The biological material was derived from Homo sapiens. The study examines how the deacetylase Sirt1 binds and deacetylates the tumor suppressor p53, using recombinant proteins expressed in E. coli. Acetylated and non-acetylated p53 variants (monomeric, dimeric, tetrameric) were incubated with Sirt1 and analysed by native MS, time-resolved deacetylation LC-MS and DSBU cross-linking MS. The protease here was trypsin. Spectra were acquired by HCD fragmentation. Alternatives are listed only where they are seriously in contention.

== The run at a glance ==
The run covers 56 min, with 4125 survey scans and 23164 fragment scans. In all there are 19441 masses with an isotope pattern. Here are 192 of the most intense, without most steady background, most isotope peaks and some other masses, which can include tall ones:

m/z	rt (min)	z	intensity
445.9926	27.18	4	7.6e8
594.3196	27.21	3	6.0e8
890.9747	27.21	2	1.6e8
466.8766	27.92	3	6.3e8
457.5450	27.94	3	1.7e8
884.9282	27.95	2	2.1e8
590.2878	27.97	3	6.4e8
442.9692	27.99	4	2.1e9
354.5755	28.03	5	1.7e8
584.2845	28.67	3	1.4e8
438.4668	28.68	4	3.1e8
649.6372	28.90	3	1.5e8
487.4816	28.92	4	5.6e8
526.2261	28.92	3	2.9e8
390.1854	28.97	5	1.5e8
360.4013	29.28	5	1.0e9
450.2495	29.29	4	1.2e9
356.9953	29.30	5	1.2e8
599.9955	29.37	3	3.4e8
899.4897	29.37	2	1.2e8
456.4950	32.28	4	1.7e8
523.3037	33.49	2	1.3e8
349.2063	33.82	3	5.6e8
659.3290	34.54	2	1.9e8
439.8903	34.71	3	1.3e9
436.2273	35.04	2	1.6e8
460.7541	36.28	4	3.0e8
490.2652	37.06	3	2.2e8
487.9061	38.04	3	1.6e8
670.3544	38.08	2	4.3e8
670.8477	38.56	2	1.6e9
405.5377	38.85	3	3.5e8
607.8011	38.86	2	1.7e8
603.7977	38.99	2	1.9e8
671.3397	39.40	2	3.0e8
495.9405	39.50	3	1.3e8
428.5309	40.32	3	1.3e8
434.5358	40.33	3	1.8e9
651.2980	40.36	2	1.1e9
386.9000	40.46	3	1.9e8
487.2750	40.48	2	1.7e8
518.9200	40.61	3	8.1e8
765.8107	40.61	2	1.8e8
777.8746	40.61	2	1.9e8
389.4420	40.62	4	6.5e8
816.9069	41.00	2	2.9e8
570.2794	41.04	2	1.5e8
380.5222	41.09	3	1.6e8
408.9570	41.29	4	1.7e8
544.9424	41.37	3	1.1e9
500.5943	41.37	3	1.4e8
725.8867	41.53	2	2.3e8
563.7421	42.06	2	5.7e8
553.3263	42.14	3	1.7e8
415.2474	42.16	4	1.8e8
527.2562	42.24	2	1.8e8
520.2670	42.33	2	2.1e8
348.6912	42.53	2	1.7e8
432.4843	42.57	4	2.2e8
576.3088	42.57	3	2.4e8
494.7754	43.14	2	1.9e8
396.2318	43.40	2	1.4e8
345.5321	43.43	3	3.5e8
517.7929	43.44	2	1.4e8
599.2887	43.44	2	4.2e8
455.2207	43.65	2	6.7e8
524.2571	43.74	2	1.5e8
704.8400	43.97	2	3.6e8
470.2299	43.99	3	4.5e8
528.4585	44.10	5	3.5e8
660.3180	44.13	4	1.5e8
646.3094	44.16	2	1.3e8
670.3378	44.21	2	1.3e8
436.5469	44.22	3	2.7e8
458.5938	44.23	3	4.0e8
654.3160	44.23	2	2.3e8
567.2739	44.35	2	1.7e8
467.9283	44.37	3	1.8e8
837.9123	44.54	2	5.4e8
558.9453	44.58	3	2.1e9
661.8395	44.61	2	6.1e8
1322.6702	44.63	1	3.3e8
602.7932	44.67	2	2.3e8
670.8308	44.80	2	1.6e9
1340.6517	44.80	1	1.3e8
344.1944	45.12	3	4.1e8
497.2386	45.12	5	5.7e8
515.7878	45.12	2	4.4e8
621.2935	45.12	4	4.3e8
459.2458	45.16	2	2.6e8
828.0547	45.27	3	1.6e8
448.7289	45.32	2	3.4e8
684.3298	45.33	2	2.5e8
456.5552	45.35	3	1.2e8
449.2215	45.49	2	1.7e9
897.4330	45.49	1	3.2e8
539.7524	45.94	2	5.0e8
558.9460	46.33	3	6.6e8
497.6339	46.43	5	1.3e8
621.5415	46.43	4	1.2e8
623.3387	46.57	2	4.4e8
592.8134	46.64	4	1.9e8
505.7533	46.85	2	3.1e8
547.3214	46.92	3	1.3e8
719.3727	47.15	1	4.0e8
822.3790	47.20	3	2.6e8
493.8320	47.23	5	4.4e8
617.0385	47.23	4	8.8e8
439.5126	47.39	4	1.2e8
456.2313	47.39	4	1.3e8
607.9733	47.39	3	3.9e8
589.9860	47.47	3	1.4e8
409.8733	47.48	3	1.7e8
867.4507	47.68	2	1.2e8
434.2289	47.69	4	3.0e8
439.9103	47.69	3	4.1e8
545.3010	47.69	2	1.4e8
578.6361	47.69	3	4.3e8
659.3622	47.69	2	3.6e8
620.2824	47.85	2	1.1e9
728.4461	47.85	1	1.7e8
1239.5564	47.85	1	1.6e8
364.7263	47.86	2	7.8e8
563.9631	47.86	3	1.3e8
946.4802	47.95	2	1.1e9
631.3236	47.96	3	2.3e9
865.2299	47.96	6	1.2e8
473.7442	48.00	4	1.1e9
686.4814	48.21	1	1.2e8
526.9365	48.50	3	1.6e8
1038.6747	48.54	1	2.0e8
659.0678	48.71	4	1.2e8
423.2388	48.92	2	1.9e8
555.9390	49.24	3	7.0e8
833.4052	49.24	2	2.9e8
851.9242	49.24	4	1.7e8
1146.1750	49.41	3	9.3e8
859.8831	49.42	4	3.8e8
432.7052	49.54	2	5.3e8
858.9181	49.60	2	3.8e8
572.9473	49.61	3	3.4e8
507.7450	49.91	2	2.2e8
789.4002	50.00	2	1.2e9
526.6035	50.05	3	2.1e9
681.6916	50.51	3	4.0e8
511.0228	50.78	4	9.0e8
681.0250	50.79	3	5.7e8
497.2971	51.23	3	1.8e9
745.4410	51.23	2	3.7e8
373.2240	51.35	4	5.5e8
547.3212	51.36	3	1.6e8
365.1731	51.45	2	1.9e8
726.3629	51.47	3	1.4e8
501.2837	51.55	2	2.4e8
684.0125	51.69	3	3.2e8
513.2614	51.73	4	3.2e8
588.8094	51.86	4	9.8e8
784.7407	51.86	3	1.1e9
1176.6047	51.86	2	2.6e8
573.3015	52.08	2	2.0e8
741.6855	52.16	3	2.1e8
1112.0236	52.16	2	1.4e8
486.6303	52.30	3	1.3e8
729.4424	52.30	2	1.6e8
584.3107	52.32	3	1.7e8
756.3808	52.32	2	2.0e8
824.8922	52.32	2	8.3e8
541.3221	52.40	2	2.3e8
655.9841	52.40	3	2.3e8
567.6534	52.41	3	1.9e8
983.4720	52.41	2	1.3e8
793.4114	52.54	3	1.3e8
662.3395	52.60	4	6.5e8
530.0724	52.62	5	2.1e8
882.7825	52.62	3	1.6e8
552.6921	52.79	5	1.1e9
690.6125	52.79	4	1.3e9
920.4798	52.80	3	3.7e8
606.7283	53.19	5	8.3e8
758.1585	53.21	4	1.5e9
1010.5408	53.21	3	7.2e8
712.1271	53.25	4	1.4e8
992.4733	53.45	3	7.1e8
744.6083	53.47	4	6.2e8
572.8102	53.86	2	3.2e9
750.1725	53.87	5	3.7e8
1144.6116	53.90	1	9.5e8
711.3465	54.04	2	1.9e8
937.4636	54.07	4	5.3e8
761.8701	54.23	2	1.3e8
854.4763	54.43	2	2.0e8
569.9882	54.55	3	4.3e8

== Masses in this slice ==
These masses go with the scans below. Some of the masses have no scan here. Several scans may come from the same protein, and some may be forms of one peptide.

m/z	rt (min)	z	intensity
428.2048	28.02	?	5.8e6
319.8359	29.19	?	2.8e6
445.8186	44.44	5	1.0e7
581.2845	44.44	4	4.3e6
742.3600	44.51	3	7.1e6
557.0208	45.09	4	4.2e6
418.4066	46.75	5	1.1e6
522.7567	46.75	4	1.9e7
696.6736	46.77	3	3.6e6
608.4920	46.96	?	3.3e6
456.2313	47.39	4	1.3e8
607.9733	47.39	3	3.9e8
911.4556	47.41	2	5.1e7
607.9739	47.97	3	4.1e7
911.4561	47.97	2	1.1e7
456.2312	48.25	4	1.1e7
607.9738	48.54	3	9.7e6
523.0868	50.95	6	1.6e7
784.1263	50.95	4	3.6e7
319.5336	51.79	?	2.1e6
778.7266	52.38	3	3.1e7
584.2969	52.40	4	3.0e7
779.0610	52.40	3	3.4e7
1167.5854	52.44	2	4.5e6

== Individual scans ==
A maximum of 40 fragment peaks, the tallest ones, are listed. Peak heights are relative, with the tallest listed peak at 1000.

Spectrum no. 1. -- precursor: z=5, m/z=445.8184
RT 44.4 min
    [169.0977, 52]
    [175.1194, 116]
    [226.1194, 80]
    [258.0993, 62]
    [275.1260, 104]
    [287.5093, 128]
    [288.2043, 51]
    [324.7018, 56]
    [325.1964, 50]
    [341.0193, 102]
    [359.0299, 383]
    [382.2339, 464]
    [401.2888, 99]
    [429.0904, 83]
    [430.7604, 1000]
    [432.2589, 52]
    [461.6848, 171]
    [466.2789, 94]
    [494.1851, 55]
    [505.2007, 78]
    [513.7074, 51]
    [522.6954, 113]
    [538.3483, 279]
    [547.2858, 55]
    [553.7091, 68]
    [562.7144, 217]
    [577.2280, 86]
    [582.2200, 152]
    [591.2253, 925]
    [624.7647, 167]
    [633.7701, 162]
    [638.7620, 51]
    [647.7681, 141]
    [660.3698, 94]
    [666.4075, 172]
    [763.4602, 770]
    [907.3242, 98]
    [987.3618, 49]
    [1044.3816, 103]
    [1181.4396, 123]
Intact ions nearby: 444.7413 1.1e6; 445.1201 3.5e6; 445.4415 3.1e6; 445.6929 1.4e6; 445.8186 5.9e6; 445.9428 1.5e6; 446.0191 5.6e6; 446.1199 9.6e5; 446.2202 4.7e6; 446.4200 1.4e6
Fragment assignments: 175.1194 is y1, 288.2043 is y2, 401.2888 is y3, 538.3483 is y4, 666.4075 is y5, 763.4602 is y6, 382.2339 is y6++, 430.7604 is y7++, 287.5093 is y7+++, 466.2789 is y8++, 275.1260 is b2, 461.6848 is b7++, 505.2007 is b8++, 562.7144 is b9++, 1181.4396 is b10, 591.2253 is b10++, 647.7681 is b11++, 325.1964 is y5-NH3++, 553.7091 is b9-H2O++, 582.2200 is b10-H2O++, 638.7620 is b11-H2O++, 169.0977 is int AP, 226.1194 is int PQ
Candidate: HHERC(+57.02)SDSDGLAPPQHLIR
Conf.: secure
From: Cellular tumor antigen p53 (TP53, P04637)

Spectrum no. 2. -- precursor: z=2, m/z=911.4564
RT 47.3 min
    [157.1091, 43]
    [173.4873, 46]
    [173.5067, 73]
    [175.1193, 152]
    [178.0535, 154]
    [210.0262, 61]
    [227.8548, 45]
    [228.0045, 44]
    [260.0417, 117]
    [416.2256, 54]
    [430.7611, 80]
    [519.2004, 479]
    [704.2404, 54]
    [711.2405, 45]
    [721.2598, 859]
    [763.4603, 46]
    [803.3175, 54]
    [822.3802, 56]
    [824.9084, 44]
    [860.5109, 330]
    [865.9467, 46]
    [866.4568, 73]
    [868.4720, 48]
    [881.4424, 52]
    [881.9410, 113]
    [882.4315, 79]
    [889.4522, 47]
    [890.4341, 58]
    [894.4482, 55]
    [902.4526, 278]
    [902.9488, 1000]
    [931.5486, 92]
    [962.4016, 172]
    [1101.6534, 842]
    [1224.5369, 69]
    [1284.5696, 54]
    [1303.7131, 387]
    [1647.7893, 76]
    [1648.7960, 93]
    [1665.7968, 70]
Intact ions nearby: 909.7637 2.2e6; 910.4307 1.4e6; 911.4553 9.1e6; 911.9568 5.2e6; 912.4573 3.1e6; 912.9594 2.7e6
Fragment assignments: 175.1193 is y1, 763.4603 is y6, 860.5109 is y7, 931.5486 is y8, 1101.6534 is y10, 1303.7131 is y12, 1665.7968 is y15, 519.2004 is b4, 721.2598 is b6, 962.4016 is b9, 1284.5696 is b12, 1647.7893 is b15, 157.1091 is y1-H2O, 902.4526 is parent-H2O++, 902.9488 is parent-NH3++, 1648.7960 is b15 isotope
Candidate: RC(+57.02)SDSDGLAPPQHLIR
Conf.: secure
From: Cellular tumor antigen p53 (TP53, P04637)

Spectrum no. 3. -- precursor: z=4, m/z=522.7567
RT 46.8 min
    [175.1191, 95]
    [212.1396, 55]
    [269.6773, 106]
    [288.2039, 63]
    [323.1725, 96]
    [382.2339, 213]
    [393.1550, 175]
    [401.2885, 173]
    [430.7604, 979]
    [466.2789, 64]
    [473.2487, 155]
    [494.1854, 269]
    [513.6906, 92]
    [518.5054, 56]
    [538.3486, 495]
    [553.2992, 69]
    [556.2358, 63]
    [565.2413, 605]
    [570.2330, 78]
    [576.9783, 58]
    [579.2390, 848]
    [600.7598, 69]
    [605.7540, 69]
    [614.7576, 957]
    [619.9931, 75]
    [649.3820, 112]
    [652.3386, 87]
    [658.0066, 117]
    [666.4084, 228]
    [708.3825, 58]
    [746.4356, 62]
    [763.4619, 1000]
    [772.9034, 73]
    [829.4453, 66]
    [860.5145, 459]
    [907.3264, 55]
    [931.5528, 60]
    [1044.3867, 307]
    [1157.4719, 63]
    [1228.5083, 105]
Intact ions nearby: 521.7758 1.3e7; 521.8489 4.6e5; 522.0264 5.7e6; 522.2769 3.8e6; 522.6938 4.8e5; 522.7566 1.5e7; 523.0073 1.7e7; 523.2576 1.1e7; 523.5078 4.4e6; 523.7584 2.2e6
Relative to scan 1, this peptide measures about 137.06 Da lighter. The peaks in common include that scan's y2, y3, y4, y5, y6, y6++, y7++ and y8++. Moved by the same mass, divided by the ion's charge: scan 1's b7++ to 393.1550 (b6++ here), b9++ to 494.1854 (b8++ here), b10 to 1044.3867 (b9 here), b11++ to 579.2390 (b10++ here).
Fragment assignments: 175.1191 is y1, 288.2039 is y2, 401.2885 is y3, 538.3486 is y4, 269.6773 is y4++, 666.4084 is y5, 763.4619 is y6, 382.2339 is y6++, 860.5145 is y7, 430.7604 is y7++, 931.5528 is y8, 466.2789 is y8++, 393.1550 is b6++, 494.1854 is b8++, 1044.3867 is b9, 1157.4719 is b10, 579.2390 is b10++, 1228.5083 is b11, 614.7576 is b11++, 649.3820 is y5-NH3, 746.4356 is y6-NH3, 513.6906 is b9-H2O++, 570.2330 is b10-H2O++, 605.7540 is b11-H2O++, 518.5054 is parent-NH3++++, 323.1725 is int PPQ
Candidate: HERC(+57.02)SDSDGLAPPQHLIR
Conf.: secure
From: Cellular tumor antigen p53 (TP53, P04637)

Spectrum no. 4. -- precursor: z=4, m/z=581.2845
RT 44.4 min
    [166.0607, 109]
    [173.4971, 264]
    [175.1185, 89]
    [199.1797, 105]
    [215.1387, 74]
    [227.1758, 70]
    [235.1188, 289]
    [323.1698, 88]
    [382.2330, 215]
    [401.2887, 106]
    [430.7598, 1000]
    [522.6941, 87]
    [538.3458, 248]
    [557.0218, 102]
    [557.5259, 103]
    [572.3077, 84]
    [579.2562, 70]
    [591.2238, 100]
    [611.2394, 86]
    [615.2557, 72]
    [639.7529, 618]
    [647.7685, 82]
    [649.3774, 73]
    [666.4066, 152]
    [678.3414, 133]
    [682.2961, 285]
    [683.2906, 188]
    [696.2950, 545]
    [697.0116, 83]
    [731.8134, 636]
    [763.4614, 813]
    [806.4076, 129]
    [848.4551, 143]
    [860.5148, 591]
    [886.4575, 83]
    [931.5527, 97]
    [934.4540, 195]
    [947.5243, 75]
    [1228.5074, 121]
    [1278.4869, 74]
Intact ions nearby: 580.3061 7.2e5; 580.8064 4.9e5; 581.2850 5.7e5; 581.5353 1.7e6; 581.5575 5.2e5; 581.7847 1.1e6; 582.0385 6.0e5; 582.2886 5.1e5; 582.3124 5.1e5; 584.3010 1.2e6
Against scan 1, the neutral mass is about 97.05 Da heavier. The two peak together, so the shorter may have broken off the longer in the ion source. The peaks in common include scan 1's y1, y3, y4, y5, y6, y6++ and y7++. Shifted by that mass, divided by the ion's charge: that scan's b9++ to 611.2394 (b10++ here), b10 to 1278.4869 (b11 here), b10++ to 639.7529 (b11++ here), b11++ to 696.2950 (b12++ here).
Fragment assignments: 175.1185 is y1, 401.2887 is y3, 538.3458 is y4, 666.4066 is y5, 763.4614 is y6, 382.2330 is y6++, 860.5148 is y7, 430.7598 is y7++, 931.5527 is y8, 557.0218 is y19++++, 235.1188 is b2, 611.2394 is b10++, 1278.4869 is b11, 639.7529 is b11++, 696.2950 is b12++, 731.8134 is b13++, 649.3774 is y5-NH3, 199.1797 is int LI-CO, 227.1758 is int LI, 323.1698 is int PPQ
Candidate: PHHERC(+57.02)SDSDGLAPPQHLIR
Conf.: secure
From: Cellular tumor antigen p53 (TP53, P04637)

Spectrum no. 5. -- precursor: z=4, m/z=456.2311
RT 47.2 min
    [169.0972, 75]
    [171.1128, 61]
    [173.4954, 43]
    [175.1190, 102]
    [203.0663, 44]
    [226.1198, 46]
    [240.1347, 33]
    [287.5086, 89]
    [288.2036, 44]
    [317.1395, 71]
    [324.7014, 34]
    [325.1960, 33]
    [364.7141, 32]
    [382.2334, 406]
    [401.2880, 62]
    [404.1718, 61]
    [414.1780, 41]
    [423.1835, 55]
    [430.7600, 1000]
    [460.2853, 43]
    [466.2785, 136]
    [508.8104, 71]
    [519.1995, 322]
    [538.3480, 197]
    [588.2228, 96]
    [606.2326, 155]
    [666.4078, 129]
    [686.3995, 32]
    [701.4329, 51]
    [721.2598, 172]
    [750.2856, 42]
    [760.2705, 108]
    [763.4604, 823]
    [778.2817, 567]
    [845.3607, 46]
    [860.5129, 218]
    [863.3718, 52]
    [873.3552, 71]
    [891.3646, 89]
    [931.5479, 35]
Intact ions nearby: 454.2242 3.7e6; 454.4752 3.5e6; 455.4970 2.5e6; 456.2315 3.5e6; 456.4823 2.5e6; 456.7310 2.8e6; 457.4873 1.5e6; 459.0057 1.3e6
The same neutral mass as scan 2, at another charge and at about the same time. Recurring here: that scan's b4, b6, y1, y6, y7 and y8.
Fragment assignments: 175.1190 is y1, 288.2036 is y2, 401.2880 is y3, 538.3480 is y4, 666.4078 is y5, 763.4604 is y6, 382.2334 is y6++, 860.5129 is y7, 430.7600 is y7++, 287.5086 is y7+++, 931.5479 is y8, 466.2785 is y8++, 317.1395 is b2, 404.1718 is b3, 519.1995 is b4, 606.2326 is b5, 721.2598 is b6, 778.2817 is b7, 891.3646 is b8, 325.1960 is y5-NH3++, 588.2228 is b5-H2O, 760.2705 is b7-H2O, 873.3552 is b8-H2O, 750.2856 is a7, 863.3718 is a8, 169.0972 is int AP, 171.1128 is int GL, 203.0663 is int SD, 226.1198 is int PQ, 686.3995 is int PPQHLI
Candidate: RC(+57.02)SDSDGLAPPQHLIR
Conf.: secure
From: Cellular tumor antigen p53 (TP53, P04637)

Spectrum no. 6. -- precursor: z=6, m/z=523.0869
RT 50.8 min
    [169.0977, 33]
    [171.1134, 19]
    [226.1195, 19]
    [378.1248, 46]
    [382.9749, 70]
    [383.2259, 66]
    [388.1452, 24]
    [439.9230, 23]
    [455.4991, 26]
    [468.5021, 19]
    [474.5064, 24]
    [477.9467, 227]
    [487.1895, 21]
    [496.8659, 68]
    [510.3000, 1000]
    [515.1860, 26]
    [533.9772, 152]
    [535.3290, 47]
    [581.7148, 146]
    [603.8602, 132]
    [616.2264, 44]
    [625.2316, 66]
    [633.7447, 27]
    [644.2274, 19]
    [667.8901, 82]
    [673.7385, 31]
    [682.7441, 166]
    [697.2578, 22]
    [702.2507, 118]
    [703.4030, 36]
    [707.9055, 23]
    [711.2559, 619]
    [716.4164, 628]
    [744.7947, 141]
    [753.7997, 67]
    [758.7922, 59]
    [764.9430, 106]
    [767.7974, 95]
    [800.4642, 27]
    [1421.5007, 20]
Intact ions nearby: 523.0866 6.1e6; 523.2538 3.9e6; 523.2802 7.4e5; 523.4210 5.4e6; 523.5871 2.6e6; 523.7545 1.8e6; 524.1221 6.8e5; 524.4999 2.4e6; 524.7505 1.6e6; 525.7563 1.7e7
Fragment assignments: 535.3290 is y9++, 603.8602 is y10++, 667.8901 is y11++, 716.4164 is y12++, 477.9467 is y12+++, 764.9430 is y13++, 510.3000 is y13+++, 800.4642 is y14++, 533.9772 is y14+++, 378.1248 is b3, 515.1860 is b4, 644.2274 is b5, 581.7148 is b9++, 388.1452 is b9+++, 625.2316 is b10++, 682.7441 is b11++, 455.4991 is b11+++, 1421.5007 is b12, 711.2559 is b12++, 474.5064 is b12+++, 767.7974 is b13++, 707.9055 is y12-NH3++, 616.2264 is b10-H2O++, 673.7385 is b11-H2O++, 702.2507 is b12-H2O++, 758.7922 is b13-H2O++, 487.1895 is a4, 169.0977 is int AP, 171.1134 is int GL, 226.1195 is int PQ
Candidate: C(+39.99)PHHERC(+57.02)SDSDGLAPPQHLIRVEGNLR
Conf.: favoured
From: Cellular tumor antigen p53 (TP53, P04637), if the peptide is right

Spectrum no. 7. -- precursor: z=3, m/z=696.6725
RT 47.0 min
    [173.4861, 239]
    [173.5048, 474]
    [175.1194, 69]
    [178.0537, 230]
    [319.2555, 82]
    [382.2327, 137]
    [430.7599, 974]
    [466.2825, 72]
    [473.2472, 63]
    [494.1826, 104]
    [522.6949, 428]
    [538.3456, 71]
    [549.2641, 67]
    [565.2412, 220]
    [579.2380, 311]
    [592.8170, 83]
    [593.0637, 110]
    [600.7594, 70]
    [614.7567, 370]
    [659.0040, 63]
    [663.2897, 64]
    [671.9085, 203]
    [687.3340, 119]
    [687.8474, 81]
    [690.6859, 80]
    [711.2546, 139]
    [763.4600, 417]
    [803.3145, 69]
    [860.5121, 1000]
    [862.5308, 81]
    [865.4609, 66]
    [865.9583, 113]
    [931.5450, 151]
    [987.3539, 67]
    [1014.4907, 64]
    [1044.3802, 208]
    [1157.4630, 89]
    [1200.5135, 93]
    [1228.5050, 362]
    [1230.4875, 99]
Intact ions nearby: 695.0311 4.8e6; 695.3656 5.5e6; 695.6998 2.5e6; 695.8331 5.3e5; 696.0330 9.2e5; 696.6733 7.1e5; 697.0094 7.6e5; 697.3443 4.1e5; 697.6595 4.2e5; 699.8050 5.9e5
The same neutral mass as scan 3, in a different charge state and at about the same time. Shared peaks include that scan's y1, y4, y6, y6++, y7, y7++, y8 and y8++.
Fragment assignments: 175.1194 is y1, 538.3456 is y4, 763.4600 is y6, 382.2327 is y6++, 860.5121 is y7, 430.7599 is y7++, 931.5450 is y8, 466.2825 is y8++, 987.3539 is b8, 494.1826 is b8++, 1044.3802 is b9, 522.6949 is b9++, 1157.4630 is b10, 579.2380 is b10++, 1228.5050 is b11, 614.7567 is b11++, 663.2897 is b12++, 1200.5135 is a11
Candidate: HERC(+57.02)SDSDGLAPPQHLIR
Conf.: probable
From: Cellular tumor antigen p53 (TP53, P04637)

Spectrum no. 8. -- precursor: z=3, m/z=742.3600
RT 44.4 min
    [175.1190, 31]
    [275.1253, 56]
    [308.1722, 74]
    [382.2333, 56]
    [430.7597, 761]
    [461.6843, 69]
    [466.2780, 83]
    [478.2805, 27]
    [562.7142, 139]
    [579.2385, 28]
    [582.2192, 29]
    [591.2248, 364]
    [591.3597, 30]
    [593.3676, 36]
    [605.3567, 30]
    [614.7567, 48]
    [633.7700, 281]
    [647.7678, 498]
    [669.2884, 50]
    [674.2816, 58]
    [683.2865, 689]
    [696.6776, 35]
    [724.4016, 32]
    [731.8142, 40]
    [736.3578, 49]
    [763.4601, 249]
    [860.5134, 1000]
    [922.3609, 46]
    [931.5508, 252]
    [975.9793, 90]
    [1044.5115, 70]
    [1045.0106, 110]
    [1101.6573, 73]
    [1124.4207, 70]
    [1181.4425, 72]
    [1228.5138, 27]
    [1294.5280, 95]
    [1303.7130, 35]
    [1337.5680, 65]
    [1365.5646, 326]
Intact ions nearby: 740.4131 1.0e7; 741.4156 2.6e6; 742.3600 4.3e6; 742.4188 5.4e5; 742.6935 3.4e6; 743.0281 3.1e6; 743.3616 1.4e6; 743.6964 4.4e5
Same neutral mass as scan 1, at another charge and at about the same time. The peaks in common include scan 1's b10, b10++, b11++, y1, y6, y6++, y7++ and y8++.
Fragment assignments: 175.1190 is y1, 763.4601 is y6, 382.2333 is y6++, 860.5134 is y7, 430.7597 is y7++, 931.5508 is y8, 466.2780 is y8++, 1101.6573 is y10, 1303.7130 is y12, 975.9793 is y17++, 1044.5115 is y18++, 696.6776 is y18+++, 275.1253 is b2, 922.3609 is b7, 461.6843 is b7++, 1124.4207 is b9, 562.7142 is b9++, 1181.4425 is b10, 591.2248 is b10++, 1294.5280 is b11, 647.7678 is b11++, 1365.5646 is b12, 683.2865 is b12++, 731.8142 is b13++, 582.2192 is b10-H2O++, 674.2816 is b12-H2O++, 1337.5680 is a12, 736.3578 is parent-H2O+++, 1045.0106 is y18++ isotope
Candidate: HHERC(+57.02)SDSDGLAPPQHLIR
Conf.: secure
From: Cellular tumor antigen p53 (TP53, P04637)

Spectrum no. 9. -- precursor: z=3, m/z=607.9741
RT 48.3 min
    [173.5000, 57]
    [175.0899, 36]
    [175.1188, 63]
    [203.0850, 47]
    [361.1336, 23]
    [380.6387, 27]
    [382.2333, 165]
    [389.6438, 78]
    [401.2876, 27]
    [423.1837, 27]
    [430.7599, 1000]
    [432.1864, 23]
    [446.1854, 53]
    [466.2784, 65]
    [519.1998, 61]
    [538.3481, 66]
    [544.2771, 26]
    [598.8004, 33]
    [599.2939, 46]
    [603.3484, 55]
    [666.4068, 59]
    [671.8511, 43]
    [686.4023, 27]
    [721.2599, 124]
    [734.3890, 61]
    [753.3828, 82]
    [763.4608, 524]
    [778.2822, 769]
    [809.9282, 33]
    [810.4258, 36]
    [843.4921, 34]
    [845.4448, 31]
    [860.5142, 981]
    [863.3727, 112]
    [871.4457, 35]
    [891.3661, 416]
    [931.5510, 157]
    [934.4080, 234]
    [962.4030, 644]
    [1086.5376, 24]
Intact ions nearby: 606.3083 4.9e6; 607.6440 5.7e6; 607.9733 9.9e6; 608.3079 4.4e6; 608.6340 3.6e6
The same neutral mass as scan 2, at another charge. Shared peaks include that scan's b4, b6, b9, y1, y6, y7 and y8.
Fragment assignments: 175.1188 is y1, 401.2876 is y3, 538.3481 is y4, 666.4068 is y5, 763.4608 is y6, 382.2333 is y6++, 860.5142 is y7, 430.7599 is y7++, 931.5510 is y8, 466.2784 is y8++, 519.1998 is b4, 721.2599 is b6, 361.1336 is b6++, 778.2822 is b7, 389.6438 is b7++, 891.3661 is b8, 446.1854 is b8++, 962.4030 is b9, 843.4921 is y7-NH3, 380.6387 is b7-H2O++, 863.3727 is a8, 934.4080 is a9, 686.4023 is int PPQHLI
Candidate: RC(+57.02)SDSDGLAPPQHLIR
Conf.: secure
From: Cellular tumor antigen p53 (TP53, P04637)

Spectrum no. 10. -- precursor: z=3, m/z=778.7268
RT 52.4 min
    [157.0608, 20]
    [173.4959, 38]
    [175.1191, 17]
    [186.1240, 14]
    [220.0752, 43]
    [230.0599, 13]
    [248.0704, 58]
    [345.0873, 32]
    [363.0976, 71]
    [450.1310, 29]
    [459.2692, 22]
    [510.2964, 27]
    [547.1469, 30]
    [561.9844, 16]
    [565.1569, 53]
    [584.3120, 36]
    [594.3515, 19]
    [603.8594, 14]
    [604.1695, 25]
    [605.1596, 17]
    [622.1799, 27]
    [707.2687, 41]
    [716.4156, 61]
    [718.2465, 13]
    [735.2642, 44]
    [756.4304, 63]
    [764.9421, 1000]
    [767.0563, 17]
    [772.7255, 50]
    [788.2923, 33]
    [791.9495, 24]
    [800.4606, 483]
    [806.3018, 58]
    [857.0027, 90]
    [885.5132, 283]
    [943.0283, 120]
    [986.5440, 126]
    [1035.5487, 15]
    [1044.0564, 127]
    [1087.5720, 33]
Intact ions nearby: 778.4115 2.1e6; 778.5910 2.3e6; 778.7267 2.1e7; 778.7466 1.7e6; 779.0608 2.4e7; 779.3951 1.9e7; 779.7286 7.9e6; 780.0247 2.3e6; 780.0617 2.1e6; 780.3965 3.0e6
Fragment assignments: 175.1191 is y1, 459.2692 is y4, 603.8594 is y10++, 716.4156 is y12++, 764.9421 is y13++, 800.4606 is y14++, 857.0027 is y15++, 885.5132 is y16++, 943.0283 is y17++, 986.5440 is y18++, 1044.0564 is y19++, 1087.5720 is y20++, 248.0704 is b2, 363.0976 is b3, 450.1310 is b4, 565.1569 is b5, 622.1799 is b6, 735.2642 is b7, 806.3018 is b8, 756.4304 is y13-NH3++, 791.9495 is y14-NH3++, 1035.5487 is y19-NH3++, 230.0599 is b2-H2O, 345.0873 is b3-H2O, 547.1469 is b5-H2O, 604.1695 is b6-H2O, 788.2923 is b8-H2O, 220.0752 is a2, 707.2687 is a7, 772.7255 is parent-H2O+++
Candidate: C(+57.02)SDSDGLAPPQHLIRVEGNLR
Conf.: secure
From: Cellular tumor antigen p53 (TP53, P04637)

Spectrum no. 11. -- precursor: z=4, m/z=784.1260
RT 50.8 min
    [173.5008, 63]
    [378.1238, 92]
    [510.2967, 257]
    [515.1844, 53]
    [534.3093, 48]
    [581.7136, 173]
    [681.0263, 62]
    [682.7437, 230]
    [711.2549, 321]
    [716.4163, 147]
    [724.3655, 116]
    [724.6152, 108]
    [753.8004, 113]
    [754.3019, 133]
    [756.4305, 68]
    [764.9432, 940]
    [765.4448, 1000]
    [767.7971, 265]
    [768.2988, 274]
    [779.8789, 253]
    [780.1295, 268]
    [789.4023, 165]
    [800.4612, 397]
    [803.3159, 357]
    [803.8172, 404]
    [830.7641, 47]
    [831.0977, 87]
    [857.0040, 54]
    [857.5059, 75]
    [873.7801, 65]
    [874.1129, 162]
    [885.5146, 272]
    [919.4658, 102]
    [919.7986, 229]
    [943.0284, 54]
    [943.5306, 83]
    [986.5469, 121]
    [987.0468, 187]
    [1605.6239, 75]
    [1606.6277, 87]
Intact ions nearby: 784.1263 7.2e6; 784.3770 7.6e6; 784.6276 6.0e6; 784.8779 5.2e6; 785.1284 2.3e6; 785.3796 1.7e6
Fragment assignments: 716.4163 is y12++, 764.9432 is y13++, 510.2967 is y13+++, 800.4612 is y14++, 857.0040 is y15++, 885.5146 is y16++, 943.0284 is y17++, 986.5469 is y18++, 830.7641 is y22+++, 873.7801 is y23+++, 919.4658 is y24+++, 378.1238 is b3, 515.1844 is b4, 581.7136 is b9++, 682.7437 is b11++, 711.2549 is b12++, 767.7971 is b13++, 1605.6239 is b14, 803.3159 is b14++, 756.4305 is y13-NH3++, 779.8789 is parent-NH3++++, 765.4448 is y13++ isotope, 768.2988 is b13++ isotope, 780.1295 is parent-NH3++++ isotope, 803.8172 is b14++ isotope, 831.0977 is y22+++ isotope, 857.5059 is y15++ isotope, 874.1129 is y23+++ isotope, 919.7986 is y24+++ isotope, 943.5306 is y17++ isotope, 987.0468 is y18++ isotope, 1606.6277 is b14 isotope
Candidate: C(+39.99)PHHERC(+57.02)SDSDGLAPPQHLIRVEGNLR
Conf.: uncertain
From: Cellular tumor antigen p53 (TP53, P04637), if the peptide is right

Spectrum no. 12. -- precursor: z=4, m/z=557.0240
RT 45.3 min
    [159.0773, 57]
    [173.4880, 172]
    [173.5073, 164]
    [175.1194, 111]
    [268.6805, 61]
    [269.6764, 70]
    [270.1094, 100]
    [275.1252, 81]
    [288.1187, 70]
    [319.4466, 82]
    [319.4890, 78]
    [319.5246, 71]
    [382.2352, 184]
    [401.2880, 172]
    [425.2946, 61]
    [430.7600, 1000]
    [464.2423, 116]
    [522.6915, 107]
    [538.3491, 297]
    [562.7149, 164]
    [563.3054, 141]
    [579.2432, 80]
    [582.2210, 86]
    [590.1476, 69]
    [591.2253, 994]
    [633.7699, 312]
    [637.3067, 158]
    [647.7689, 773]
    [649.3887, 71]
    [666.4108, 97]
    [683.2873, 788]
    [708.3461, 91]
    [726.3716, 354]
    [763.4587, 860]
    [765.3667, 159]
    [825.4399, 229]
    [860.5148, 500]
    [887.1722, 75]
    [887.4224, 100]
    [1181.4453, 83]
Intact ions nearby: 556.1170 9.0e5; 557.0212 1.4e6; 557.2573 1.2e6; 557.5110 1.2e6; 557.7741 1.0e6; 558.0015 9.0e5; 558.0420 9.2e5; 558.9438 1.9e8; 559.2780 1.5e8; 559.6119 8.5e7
The same neutral mass as scan 8, in a different charge state. Recurring here: that scan's b10++, b11++, b12++, y1, y6, y6++, y7 and y7++.
Fragment assignments: 175.1194 is y1, 401.2880 is y3, 538.3491 is y4, 269.6764 is y4++, 666.4108 is y5, 763.4587 is y6, 382.2352 is y6++, 860.5148 is y7, 430.7600 is y7++, 275.1252 is b2, 562.7149 is b9++, 1181.4453 is b10, 591.2253 is b10++, 647.7689 is b11++, 683.2873 is b12++, 582.2210 is b10-H2O++
Candidate: HHERC(+57.02)SDSDGLAPPQHLIR
Conf.: secure
From: Cellular tumor antigen p53 (TP53, P04637)

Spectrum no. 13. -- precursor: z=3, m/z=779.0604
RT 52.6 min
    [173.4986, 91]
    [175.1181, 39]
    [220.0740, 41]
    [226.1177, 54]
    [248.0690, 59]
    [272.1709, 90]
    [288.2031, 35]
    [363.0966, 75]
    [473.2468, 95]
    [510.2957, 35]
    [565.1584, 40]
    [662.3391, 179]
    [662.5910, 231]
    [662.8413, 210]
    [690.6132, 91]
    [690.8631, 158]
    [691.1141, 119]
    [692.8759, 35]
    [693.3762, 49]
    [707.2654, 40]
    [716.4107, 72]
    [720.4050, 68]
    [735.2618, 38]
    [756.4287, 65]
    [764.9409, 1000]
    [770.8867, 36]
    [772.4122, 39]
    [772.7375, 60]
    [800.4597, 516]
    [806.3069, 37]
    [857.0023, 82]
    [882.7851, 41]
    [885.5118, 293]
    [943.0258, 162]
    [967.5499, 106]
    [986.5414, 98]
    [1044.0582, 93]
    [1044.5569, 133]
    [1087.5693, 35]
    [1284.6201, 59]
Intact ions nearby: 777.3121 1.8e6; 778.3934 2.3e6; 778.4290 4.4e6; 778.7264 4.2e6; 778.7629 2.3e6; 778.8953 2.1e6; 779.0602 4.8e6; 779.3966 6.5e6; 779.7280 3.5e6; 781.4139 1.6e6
Fragment assignments: 175.1181 is y1, 288.2031 is y2, 716.4107 is y12++, 764.9409 is y13++, 800.4597 is y14++, 857.0023 is y15++, 885.5118 is y16++, 943.0258 is y17++, 986.5414 is y18++, 1044.0582 is y19++, 1087.5693 is y20++, 248.0690 is b2, 363.0966 is b3, 565.1584 is b5, 735.2618 is b7, 806.3069 is b8, 756.4287 is y13-NH3++, 220.0740 is a2, 707.2654 is a7, 226.1177 is int PQ, 1044.5569 is y19++ isotope
Candidate: C(+57.02)SDSDGLAPPQHLIRVEGNLR via the M+1 peak
Conf.: secure
From: Cellular tumor antigen p53 (TP53, P04637)

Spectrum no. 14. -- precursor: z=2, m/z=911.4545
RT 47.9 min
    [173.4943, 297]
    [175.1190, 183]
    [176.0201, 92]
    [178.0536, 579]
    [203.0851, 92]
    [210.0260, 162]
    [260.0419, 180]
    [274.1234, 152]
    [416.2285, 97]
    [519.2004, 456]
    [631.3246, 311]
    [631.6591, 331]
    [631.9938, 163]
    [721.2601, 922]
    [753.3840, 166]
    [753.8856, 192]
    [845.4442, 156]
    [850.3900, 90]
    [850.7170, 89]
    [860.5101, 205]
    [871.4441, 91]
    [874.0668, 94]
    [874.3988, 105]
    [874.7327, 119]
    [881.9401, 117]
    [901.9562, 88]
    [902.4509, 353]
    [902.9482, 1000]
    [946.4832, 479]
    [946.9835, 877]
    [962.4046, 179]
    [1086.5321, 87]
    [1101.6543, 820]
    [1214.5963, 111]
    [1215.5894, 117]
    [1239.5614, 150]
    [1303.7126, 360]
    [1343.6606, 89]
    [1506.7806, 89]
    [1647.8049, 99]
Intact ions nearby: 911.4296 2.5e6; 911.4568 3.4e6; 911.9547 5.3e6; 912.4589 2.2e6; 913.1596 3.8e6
The same neutral mass as scan 5, in a different charge state. Recurring here: that scan's b4, b6, y1 and y7.
Fragment assignments: 175.1190 is y1, 860.5101 is y7, 1101.6543 is y10, 1303.7126 is y12, 753.3840 is y14++, 519.2004 is b4, 721.2601 is b6, 962.4046 is b9, 1647.8049 is b15, 902.4509 is parent-H2O++, 902.9482 is parent-NH3++, 753.8856 is y14++ isotope
Candidate: RC(+57.02)SDSDGLAPPQHLIR
Conf.: favoured
From: Cellular tumor antigen p53 (TP53, P04637), if the peptide is right

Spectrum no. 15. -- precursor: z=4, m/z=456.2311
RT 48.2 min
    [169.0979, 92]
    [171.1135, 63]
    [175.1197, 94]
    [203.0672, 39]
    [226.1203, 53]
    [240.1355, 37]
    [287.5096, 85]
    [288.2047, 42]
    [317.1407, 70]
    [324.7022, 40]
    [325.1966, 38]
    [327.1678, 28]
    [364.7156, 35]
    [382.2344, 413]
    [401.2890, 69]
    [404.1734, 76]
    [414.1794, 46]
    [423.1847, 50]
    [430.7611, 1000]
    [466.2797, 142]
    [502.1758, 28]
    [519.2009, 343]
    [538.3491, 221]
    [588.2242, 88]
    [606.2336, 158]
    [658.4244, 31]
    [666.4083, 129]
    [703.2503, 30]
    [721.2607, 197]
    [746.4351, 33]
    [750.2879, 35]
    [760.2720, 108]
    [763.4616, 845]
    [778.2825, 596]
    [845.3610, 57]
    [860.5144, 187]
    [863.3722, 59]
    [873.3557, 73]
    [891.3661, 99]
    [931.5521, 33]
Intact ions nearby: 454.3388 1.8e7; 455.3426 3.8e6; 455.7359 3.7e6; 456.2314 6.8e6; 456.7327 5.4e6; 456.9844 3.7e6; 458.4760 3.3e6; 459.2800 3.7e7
Same precursor as scan 5. The peaks in common include scan 5's y5, y6, y6++, y7, y7++, y7+++, y8 and y8++.
Fragment assignments: 175.1197 is y1, 288.2047 is y2, 401.2890 is y3, 538.3491 is y4, 666.4083 is y5, 763.4616 is y6, 382.2344 is y6++, 860.5144 is y7, 430.7611 is y7++, 287.5096 is y7+++, 931.5521 is y8, 466.2797 is y8++, 317.1407 is b2, 404.1734 is b3, 519.2009 is b4, 606.2336 is b5, 721.2607 is b6, 778.2825 is b7, 891.3661 is b8, 325.1966 is y5-NH3++, 746.4351 is y6-NH3, 502.1758 is b4-NH3, 588.2242 is b5-H2O, 703.2503 is b6-H2O, 760.2720 is b7-H2O, 873.3557 is b8-H2O, 750.2879 is a7, 863.3722 is a8, 169.0979 is int AP, 171.1135 is int GL, 203.0672 is int SD, 226.1203 is int PQ
Candidate: RC(+57.02)SDSDGLAPPQHLIR
Conf.: secure
From: Cellular tumor antigen p53 (TP53, P04637)

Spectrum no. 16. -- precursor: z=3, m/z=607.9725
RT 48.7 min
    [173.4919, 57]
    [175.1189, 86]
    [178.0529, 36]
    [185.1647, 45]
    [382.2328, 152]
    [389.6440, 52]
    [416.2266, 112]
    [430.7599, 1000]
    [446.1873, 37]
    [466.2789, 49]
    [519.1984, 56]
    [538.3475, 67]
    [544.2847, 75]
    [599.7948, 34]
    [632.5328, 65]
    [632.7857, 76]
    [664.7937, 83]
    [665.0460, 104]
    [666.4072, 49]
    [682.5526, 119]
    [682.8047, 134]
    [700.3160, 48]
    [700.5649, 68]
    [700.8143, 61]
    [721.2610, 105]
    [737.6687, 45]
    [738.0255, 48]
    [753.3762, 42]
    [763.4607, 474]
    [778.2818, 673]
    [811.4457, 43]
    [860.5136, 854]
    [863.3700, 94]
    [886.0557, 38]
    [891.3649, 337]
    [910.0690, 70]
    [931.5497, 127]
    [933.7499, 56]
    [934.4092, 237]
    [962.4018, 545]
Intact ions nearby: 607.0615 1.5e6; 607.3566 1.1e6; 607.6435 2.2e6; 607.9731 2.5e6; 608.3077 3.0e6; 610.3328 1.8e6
The same neutral mass as scan 5, in a different charge state, but 2 min later. The peaks in common include scan 5's y4, y5, y6, y6++, y7, y7++, y8 and y8++.
Fragment assignments: 175.1189 is y1, 538.3475 is y4, 666.4072 is y5, 763.4607 is y6, 382.2328 is y6++, 860.5136 is y7, 430.7599 is y7++, 931.5497 is y8, 466.2789 is y8++, 519.1984 is b4, 721.2610 is b6, 778.2818 is b7, 389.6440 is b7++, 891.3649 is b8, 446.1873 is b8++, 962.4018 is b9, 863.3700 is a8, 934.4092 is a9
Candidate: RC(+57.02)SDSDGLAPPQHLIR
Conf.: secure
From: Cellular tumor antigen p53 (TP53, P04637)

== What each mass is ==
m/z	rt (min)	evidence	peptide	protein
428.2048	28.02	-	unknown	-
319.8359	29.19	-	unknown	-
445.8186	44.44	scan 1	HHERC(+57.02)SDSDGLAPPQHLIR	TP53
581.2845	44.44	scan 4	PHHERC(+57.02)SDSDGLAPPQHLIR	TP53
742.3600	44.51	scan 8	HHERC(+57.02)SDSDGLAPPQHLIR	TP53
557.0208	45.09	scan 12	HHERC(+57.02)SDSDGLAPPQHLIR	TP53
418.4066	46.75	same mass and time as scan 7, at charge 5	HERC(+57.02)SDSDGLAPPQHLIR	TP53
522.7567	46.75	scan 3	HERC(+57.02)SDSDGLAPPQHLIR	TP53
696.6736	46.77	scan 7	HERC(+57.02)SDSDGLAPPQHLIR	TP53
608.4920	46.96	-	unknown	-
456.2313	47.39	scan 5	RC(+57.02)SDSDGLAPPQHLIR	TP53
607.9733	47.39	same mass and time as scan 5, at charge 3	RC(+57.02)SDSDGLAPPQHLIR	TP53
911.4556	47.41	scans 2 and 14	RC(+57.02)SDSDGLAPPQHLIR	TP53
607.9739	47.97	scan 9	RC(+57.02)SDSDGLAPPQHLIR	TP53
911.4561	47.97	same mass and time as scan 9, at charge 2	RC(+57.02)SDSDGLAPPQHLIR	TP53
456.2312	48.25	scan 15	RC(+57.02)SDSDGLAPPQHLIR	TP53
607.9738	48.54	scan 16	RC(+57.02)SDSDGLAPPQHLIR	TP53
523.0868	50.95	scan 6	C(+39.99)PHHERC(+57.02)SDSDGLAPPQHLIRVEGNLR (uncertain)	TP53, if the peptide is right
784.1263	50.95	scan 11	C(+39.99)PHHERC(+57.02)SDSDGLAPPQHLIRVEGNLR (only a guess)	TP53, if the peptide is right
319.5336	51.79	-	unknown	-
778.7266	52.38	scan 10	C(+57.02)SDSDGLAPPQHLIRVEGNLR	TP53
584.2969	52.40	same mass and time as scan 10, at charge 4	C(+57.02)SDSDGLAPPQHLIRVEGNLR	TP53
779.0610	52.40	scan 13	C(+57.02)SDSDGLAPPQHLIRVEGNLR via the M+1 peak	TP53
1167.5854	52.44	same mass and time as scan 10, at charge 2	C(+57.02)SDSDGLAPPQHLIRVEGNLR	TP53

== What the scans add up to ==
- Scans 1, 2, 3, 4, 5, 7, 8, 9, 10, 12, 13, 15 and 16: 5 peptides of Cellular tumor antigen p53 (TP53, P04637). These scans cover residues 177-202 of its 393 residues. Scans 6, 11 and 14 may belong here too.